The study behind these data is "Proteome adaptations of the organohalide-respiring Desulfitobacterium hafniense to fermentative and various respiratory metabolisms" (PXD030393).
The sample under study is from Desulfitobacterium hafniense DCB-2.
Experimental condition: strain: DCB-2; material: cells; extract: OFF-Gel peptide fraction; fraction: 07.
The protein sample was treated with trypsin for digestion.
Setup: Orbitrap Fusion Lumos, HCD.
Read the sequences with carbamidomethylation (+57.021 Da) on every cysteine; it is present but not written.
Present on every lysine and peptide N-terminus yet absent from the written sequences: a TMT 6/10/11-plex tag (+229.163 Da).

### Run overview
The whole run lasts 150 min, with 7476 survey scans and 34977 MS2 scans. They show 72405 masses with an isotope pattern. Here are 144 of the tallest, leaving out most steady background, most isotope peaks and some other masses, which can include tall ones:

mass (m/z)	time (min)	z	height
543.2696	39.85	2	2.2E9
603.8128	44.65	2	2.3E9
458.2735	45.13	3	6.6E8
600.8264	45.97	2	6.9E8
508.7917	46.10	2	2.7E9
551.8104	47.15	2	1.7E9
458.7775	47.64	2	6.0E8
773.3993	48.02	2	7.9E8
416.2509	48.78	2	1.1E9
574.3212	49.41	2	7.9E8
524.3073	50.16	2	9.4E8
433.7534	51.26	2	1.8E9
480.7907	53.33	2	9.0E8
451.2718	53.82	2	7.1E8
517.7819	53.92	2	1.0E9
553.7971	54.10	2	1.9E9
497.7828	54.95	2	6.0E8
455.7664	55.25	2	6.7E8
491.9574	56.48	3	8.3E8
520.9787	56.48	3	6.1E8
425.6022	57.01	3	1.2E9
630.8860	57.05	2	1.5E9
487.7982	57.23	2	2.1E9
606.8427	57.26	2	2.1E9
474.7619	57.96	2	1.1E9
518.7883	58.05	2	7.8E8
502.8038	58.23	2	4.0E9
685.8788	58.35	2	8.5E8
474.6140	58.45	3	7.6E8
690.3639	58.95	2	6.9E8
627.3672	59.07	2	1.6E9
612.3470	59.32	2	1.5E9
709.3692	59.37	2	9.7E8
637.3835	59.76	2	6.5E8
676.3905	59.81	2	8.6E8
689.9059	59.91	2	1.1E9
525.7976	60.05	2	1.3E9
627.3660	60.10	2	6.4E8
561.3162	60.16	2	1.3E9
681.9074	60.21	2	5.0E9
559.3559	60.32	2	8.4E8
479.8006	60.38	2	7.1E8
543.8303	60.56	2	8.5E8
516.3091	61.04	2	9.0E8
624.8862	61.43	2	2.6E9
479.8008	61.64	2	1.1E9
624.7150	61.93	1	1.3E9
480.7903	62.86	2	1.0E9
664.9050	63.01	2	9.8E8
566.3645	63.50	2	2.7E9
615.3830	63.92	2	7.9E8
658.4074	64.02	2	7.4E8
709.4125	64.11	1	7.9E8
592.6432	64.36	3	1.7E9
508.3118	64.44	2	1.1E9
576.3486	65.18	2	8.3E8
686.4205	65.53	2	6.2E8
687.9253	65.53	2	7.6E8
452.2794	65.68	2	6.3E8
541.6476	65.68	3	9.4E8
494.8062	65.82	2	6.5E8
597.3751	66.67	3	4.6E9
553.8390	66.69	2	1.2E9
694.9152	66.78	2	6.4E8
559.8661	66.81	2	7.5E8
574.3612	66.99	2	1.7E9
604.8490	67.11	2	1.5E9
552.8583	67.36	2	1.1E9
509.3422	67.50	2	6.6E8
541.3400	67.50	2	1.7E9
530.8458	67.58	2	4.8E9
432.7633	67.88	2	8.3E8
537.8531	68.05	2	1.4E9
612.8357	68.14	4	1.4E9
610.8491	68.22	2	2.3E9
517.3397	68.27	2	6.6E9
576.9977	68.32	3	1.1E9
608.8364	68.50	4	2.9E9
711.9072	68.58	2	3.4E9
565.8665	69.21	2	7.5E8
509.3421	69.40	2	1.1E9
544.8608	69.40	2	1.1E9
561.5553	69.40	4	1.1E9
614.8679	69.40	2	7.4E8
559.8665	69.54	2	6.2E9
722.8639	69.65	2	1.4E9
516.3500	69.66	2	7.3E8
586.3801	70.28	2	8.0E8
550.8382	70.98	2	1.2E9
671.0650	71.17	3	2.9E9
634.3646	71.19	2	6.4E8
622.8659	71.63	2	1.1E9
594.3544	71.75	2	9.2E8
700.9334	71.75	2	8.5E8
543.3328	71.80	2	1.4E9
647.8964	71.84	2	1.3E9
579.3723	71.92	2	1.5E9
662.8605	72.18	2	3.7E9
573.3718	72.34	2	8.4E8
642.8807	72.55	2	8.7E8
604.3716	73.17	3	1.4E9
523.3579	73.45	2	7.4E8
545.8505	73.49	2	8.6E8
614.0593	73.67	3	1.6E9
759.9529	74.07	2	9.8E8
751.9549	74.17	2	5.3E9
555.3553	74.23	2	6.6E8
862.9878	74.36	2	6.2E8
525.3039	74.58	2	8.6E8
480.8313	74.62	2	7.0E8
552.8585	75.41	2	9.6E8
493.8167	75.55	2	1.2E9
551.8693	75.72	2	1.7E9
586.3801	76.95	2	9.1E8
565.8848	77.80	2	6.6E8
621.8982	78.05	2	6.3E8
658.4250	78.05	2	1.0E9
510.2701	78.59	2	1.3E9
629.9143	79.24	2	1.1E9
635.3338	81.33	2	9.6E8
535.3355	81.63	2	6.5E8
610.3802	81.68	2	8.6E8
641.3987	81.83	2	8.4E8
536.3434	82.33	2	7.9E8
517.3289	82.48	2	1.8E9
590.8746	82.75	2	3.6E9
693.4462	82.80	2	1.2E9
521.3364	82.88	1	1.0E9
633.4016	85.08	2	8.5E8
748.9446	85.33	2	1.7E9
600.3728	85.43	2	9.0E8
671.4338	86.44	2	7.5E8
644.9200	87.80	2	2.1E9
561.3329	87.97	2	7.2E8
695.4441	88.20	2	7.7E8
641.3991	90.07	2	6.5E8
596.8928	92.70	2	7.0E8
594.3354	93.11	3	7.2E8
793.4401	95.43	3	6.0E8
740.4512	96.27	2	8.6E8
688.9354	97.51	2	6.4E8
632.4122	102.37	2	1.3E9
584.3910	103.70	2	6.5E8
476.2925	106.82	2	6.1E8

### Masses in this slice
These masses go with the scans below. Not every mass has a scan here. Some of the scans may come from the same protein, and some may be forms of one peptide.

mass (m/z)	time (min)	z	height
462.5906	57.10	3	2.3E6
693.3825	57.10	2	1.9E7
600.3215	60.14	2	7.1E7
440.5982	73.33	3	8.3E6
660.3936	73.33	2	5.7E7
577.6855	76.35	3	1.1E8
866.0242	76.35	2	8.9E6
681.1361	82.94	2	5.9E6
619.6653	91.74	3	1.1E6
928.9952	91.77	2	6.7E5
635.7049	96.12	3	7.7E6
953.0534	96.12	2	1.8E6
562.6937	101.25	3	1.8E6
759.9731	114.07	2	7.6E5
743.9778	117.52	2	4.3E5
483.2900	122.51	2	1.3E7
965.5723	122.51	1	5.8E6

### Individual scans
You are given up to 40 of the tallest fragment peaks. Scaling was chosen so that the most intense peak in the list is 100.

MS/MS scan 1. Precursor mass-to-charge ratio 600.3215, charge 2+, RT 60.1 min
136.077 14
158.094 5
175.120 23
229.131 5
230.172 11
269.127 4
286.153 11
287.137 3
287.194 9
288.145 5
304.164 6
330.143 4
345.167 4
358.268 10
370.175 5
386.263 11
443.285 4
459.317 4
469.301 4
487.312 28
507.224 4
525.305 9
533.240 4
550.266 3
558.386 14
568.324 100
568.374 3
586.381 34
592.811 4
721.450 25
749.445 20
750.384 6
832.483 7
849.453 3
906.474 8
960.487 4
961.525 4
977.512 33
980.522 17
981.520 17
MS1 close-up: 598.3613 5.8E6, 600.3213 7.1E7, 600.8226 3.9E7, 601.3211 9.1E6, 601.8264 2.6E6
Top candidate: GVTVYM[+15.9949]ER
Reliability: high
Other candidates: none in contention
Protein: LUD domain-containing protein (Dhaf_3084, B8G046)
Interpreted peaks:
175.120: y1
304.164: y2
287.194: b1
386.263: b2
487.312: b3
586.381: b4
749.445: b5
158.094: y1-NH3
286.153: y2-H2O
287.137: y2-NH3
550.266: y4-CH4SO
750.384: y6-CH4SO
849.453: y7-CH4SO
469.301: b3-H2O
568.374: b4-H2O
832.483: b6-CH4SO
961.525: b7-CH4SO
358.268: a2
459.317: a3
558.386: a4
721.450: a5
568.324: prec-CH4SO 2+
136.077: imm. Y
230.172: intact tag

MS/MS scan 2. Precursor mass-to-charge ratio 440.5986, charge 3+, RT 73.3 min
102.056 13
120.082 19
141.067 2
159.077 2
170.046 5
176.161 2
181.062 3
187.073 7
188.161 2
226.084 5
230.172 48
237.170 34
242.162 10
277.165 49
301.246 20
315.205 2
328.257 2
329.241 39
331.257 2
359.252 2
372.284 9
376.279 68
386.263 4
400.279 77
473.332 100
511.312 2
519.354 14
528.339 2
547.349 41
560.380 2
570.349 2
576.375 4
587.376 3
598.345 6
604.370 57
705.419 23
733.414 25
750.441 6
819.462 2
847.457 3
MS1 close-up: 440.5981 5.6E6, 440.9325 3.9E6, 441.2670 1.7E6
Top candidate: VAFGENPK
Reliability: high
Other candidates: none in contention
Protein: Amidohydrolase (Dhaf_1389, B8G2C7)
Interpreted peaks:
376.279: y1
473.332: y2
237.170: y2 2+
587.376: y3
329.241: b1
400.279: b2
547.349: b3
604.370: b4
733.414: b5
847.457: b6
359.252: y1-NH3
570.349: y3-NH3
301.246: a1
372.284: a2
519.354: a3
576.375: a4
705.419: a5
819.462: a6
159.077: int GE-CO
187.073: int GE
102.056: imm. E
120.082: imm. F
230.172: intact tag

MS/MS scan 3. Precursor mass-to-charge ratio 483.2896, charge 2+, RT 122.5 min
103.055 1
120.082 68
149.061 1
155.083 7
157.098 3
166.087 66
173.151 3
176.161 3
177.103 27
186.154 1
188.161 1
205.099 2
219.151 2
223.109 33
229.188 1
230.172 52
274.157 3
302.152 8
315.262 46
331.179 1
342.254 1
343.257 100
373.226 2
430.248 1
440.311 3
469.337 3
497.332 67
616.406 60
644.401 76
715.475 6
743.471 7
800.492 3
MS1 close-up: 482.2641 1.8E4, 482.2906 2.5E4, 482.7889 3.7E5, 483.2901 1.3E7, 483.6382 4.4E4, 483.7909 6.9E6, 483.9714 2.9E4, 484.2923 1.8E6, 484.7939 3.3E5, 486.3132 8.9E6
Top candidate: IPGFVGF
Reliability: high
Other candidates: none in contention
Protein: LUD domain-containing protein (Dhaf_3084, B8G046)
Interpreted peaks:
166.087: y1
223.109: y2
343.257: b1
440.311: b2
497.332: b3
644.401: b4
743.471: b5
800.492: b6
205.099: y2-H2O
315.262: a1
469.337: a3
616.406: a4
715.475: a5
155.083: int PG
157.098: int VG
302.152: int PGF
120.082: imm. F
230.172: intact tag

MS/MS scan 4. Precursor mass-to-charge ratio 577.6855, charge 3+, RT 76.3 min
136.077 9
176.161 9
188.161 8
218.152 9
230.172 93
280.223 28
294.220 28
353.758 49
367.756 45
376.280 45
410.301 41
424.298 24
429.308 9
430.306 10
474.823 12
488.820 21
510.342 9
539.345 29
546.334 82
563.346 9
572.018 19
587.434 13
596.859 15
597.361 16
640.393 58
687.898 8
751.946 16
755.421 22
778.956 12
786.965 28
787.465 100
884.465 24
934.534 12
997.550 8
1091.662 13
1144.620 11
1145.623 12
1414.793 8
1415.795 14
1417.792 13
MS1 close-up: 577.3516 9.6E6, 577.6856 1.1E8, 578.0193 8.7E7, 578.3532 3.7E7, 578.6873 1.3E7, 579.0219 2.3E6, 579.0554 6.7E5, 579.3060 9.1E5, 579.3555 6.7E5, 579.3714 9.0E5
Top candidate: KFIEDTYK
Reliability: high
Other candidates: none in contention
Protein: Lipoprotein (Dhaf_1485, B8FP12)
Interpreted peaks:
376.280: y1
539.345: y2
640.393: y3
755.421: y4
884.465: y5
997.550: y6
1144.620: y7
587.434: b1
294.220: b1 2+
367.756: b2 2+
424.298: b3 2+
488.820: b4 2+
1091.662: b5
546.334: b5 2+
596.859: b6 2+
136.077: imm. Y
230.172: intact tag
597.361: b6 2+ iso1
1145.623: y7 iso1

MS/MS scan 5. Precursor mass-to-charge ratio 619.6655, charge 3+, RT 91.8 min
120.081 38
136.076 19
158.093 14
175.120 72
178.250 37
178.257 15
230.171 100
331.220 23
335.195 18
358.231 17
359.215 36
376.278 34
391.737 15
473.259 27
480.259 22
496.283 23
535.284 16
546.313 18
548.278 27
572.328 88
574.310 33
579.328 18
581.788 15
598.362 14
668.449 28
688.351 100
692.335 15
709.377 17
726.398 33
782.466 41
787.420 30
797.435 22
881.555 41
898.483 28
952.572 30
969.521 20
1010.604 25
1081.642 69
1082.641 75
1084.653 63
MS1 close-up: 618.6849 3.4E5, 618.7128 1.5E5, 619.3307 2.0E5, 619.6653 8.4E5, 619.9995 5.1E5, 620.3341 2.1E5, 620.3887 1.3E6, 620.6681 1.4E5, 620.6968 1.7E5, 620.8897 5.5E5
Top candidate: QDTNVTATAFVGTFR
Reliability: high
Other candidates: none in contention
Protein: Transcriptional regulator, TetR family (Dhaf_2656, B8FW70)
Interpreted peaks:
175.120: y1
480.259: y4
579.328: y5
726.398: y6
797.435: y7
898.483: y8
969.521: y9
358.231: b1
473.259: b2
574.310: b3
688.351: b4
787.420: b5
158.093: y1-NH3
709.377: y6-NH3
546.313: a3
120.081: imm. F
230.171: intact tag

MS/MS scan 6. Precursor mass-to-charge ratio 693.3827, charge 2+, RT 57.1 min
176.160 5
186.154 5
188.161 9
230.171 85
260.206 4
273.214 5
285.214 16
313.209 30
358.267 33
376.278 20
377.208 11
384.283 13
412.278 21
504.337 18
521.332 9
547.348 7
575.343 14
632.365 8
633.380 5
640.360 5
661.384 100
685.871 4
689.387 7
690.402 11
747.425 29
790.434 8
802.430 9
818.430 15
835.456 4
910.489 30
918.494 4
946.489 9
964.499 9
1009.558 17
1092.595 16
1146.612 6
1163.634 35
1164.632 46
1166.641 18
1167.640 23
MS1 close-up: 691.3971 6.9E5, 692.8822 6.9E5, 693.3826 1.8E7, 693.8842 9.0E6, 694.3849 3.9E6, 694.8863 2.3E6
Top candidate: M[+15.9949]VYGGEQK
Reliability: high
Other candidates: none in contention
Protein: Amidohydrolase (Dhaf_1389, B8G2C7)
Interpreted peaks:
376.278: y1
504.337: y2
633.380: y3
690.402: y4
747.425: y5
910.489: y6
1009.558: y7
377.208: b1
358.267: y1-H2O
412.278: b2-CH4SO
575.343: b3-CH4SO
632.365: b4-CH4SO
689.387: b5-CH4SO
818.430: b6-CH4SO
946.489: b7-CH4SO
661.384: prec-CH4SO 2+
230.171: intact tag

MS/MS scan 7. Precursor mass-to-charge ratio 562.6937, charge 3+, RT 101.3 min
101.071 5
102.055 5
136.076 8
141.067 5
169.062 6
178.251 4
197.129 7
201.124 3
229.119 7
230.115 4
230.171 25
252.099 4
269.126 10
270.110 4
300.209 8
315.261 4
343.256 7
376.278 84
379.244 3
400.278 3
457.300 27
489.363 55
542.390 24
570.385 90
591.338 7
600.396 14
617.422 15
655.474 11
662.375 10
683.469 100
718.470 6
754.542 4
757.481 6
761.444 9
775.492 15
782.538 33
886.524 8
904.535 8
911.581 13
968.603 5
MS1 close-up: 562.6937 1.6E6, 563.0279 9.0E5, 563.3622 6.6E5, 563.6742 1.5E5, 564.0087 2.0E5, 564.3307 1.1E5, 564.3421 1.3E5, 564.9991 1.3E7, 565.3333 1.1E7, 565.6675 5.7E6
Top candidate: IGGILVEGTQIK
Reliability: high
Other candidates: none in contention
Protein: Amidohydrolase (Dhaf_1389, B8G2C7)
Interpreted peaks:
376.278: y1
489.363: y2
617.422: y3
718.470: y4
775.492: y5
904.535: y6
343.256: b1
400.278: b2
457.300: b3
570.385: b4
683.469: b5
782.538: b6
911.581: b7
968.603: b8
600.396: y3-NH3
757.481: y5-H2O
379.244: y5-H2O 2+
886.524: y6-H2O
315.261: a1
542.390: a4
655.474: a5
754.542: a6
201.124: int VE-CO
229.119: int VE
230.115: int TQ
101.071: imm. Q
102.055: imm. E
230.171: intact tag

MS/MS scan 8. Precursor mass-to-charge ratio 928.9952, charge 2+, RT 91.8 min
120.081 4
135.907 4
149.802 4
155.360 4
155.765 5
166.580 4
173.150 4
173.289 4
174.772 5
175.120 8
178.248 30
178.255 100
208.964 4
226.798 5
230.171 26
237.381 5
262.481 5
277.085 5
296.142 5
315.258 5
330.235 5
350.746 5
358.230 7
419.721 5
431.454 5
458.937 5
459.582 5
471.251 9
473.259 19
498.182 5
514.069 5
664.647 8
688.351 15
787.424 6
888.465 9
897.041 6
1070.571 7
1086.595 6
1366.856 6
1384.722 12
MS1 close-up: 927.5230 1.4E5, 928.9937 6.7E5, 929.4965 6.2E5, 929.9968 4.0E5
Same neutral mass as scan 5, at another charge and at about the same time. The peaks in common include that scan's b1, b2, b4, b5 and y1.
Top candidate: QDTNVTATAFVGTFR
Reliability: fairly high
Other candidates: none in contention
Protein: Transcriptional regulator, TetR family (Dhaf_2656, B8FW70)
Interpreted peaks:
175.120: y1
1070.571: y10
1384.722: y13
358.230: b1
473.259: b2
688.351: b4
787.424: b5
888.465: b6
330.235: a1
120.081: imm. F
230.171: intact tag

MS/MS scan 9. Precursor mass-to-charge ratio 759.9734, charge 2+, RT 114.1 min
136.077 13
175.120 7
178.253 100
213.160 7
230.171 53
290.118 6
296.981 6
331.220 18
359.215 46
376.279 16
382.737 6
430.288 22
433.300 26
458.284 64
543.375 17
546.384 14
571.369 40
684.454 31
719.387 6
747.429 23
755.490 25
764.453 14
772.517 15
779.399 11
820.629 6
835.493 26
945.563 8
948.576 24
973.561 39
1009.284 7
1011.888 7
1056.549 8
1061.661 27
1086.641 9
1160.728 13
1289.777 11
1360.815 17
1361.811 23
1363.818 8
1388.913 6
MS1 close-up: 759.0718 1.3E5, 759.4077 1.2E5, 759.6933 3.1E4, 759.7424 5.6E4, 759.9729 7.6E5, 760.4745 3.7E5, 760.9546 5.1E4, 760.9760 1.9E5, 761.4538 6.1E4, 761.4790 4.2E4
Top candidate: EVILAW[+31.9898]IGK
Reliability: fairly high
Other candidates: none in contention
Protein: Transcriptional regulator, TetR family (Dhaf_2656, B8FW70)
Interpreted peaks:
376.279: y1
433.300: y2
546.384: y3
764.453: y4
835.493: y5
948.576: y6
1061.661: y7
1160.728: y8
359.215: b1
458.284: b2
571.369: b3
684.454: b4
755.490: b5
973.561: b6
1086.641: b7
747.429: y4-NH3
331.220: a1
430.288: a2
543.375: a3
945.563: a6
213.160: int VI
230.171: intact tag

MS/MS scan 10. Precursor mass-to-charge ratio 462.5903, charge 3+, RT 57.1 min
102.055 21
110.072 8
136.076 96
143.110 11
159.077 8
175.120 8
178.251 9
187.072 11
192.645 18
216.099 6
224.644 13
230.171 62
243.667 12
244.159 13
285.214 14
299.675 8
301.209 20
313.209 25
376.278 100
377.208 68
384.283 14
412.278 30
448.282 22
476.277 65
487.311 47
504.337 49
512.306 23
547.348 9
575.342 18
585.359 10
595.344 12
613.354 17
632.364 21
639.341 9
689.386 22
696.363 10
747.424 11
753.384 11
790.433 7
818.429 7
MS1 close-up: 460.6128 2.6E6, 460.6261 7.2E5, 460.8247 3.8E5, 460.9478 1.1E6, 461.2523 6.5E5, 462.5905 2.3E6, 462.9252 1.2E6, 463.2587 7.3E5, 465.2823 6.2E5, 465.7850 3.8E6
The same neutral mass as scan 6, at another charge and at about the same time. The peaks in common include that scan's b1, y1, y2 and y5.
Top candidate: M[+15.9949]VYGGEQK
Reliability: high
Other candidates: none in contention
Protein: Amidohydrolase (Dhaf_1389, B8G2C7)
Interpreted peaks:
376.278: y1
504.337: y2
747.424: y5
377.208: b1
476.277: b2
639.341: b3
696.363: b4
753.384: b5
487.311: y2-NH3
244.159: y2-NH3 2+
412.278: b2-CH4SO
575.342: b3-CH4SO
632.364: b4-CH4SO
689.386: b5-CH4SO
818.429: b6-CH4SO
448.282: a2
159.077: int GE-CO
187.072: int GE
102.055: imm. E
136.076: imm. Y
230.171: intact tag

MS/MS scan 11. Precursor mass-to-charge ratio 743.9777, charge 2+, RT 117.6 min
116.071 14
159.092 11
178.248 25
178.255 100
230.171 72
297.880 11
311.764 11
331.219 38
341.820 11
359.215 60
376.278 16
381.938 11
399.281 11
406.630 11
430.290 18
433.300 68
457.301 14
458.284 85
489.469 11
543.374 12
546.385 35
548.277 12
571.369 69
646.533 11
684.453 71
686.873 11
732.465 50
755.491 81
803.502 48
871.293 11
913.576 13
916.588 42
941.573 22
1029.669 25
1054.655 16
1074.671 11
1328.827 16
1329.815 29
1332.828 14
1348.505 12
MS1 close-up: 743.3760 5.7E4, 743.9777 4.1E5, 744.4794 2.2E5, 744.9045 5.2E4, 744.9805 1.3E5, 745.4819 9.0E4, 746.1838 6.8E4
Compared with scan 9, the neutral mass is about 31.99 Da lighter. Recurring here: that scan's b1, b2, b3, b4, b5, y1, y2 and y3. Moved by the same mass: that scan's b6 to 941.573, b7 to 1054.655, y4 to 732.465, y5 to 803.502, y6 to 916.588.
Top candidate: EVILAWIGK
Reliability: high
Other candidates: none in contention
Protein: Transcriptional regulator, TetR family (Dhaf_2656, B8FW70)
Interpreted peaks:
376.278: y1
433.300: y2
546.385: y3
732.465: y4
803.502: y5
916.588: y6
1029.669: y7
359.215: b1
458.284: b2
571.369: b3
684.453: b4
755.491: b5
941.573: b6
1054.655: b7
331.219: a1
430.290: a2
543.374: a3
913.576: a6
159.092: imm. W
230.171: intact tag

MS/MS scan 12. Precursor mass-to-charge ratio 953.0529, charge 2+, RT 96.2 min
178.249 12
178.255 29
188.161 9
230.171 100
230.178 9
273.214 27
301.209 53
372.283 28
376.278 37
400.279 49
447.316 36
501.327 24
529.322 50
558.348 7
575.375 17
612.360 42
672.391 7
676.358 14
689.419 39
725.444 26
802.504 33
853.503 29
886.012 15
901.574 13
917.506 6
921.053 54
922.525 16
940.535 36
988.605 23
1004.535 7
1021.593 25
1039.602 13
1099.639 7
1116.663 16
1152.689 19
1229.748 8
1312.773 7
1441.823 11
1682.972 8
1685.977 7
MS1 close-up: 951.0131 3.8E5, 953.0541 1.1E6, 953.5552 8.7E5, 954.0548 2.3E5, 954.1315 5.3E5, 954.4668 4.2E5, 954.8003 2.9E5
Top candidate: AVEM[+15.9949]LQSVINQAK
Reliability: high
Other candidates: none in contention
Protein: Transcriptional regulator, CarD family (Dhaf_3201, B8G1G8)
Interpreted peaks:
376.278: y1
447.316: y2
575.375: y3
689.419: y4
802.504: y5
901.574: y6
988.605: y7
1116.663: y8
1229.748: y9
301.209: b1
400.279: b2
529.322: b3
676.358: b4
917.506: b6
1004.535: b7
558.348: y3-NH3
672.391: y4-NH3
1099.639: y8-NH3
1441.823: y11-CH4SO
612.360: b4-CH4SO
725.444: b5-CH4SO
853.503: b6-CH4SO
940.535: b7-CH4SO
1039.602: b8-CH4SO
1152.689: b9-CH4SO
273.214: a1
372.283: a2
501.327: a3
921.053: prec-CH4SO 2+
230.171: intact tag

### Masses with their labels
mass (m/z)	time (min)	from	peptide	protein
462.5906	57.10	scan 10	M[+15.9949]VYGGEQK	Amidohydrolase (B8G2C7)
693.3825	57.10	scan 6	M[+15.9949]VYGGEQK	Amidohydrolase (B8G2C7)
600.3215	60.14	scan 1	GVTVYM[+15.9949]ER	LUD domain-containing protein (B8G046)
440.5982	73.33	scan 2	VAFGENPK	Amidohydrolase (B8G2C7)
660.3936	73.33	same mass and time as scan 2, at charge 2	VAFGENPK	Amidohydrolase (B8G2C7)
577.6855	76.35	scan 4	KFIEDTYK	Lipoprotein (B8FP12)
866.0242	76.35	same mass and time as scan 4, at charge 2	KFIEDTYK	Lipoprotein (B8FP12)
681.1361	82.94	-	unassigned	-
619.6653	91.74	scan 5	QDTNVTATAFVGTFR	Transcriptional regulator, TetR family (B8FW70)
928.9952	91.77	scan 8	QDTNVTATAFVGTFR	Transcriptional regulator, TetR family (B8FW70)
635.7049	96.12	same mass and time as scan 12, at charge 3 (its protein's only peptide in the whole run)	AVEM[+15.9949]LQSVINQAK	Transcriptional regulator, CarD family (B8G1G8) (rests on one peptide)
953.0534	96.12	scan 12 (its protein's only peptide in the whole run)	AVEM[+15.9949]LQSVINQAK	Transcriptional regulator, CarD family (B8G1G8) (rests on one peptide)
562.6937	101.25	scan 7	IGGILVEGTQIK	Amidohydrolase (B8G2C7)
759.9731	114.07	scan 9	EVILAW[+31.9898]IGK	Transcriptional regulator, TetR family (B8FW70)
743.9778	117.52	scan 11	EVILAWIGK	Transcriptional regulator, TetR family (B8FW70)
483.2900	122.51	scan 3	IPGFVGF	LUD domain-containing protein (B8G046)
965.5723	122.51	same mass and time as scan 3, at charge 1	IPGFVGF	LUD domain-containing protein (B8G046)

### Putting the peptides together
- Scans 1 and 3: 2 peptides of LUD domain-containing protein (Dhaf_3084, B8G046). These scans cover residues 68-75 and 145-151 of its 191 residues.
- Scans 2, 6, 7 and 10: 3 peptides of Amidohydrolase (Dhaf_1389, B8G2C7). These scans cover residues 23-34 and 153-168 of its 389 residues.
- Scans 5, 8, 9 and 11: 2 peptides of Transcriptional regulator, TetR family (Dhaf_2656, B8FW70). These scans cover residues 156-179 of its 212 residues.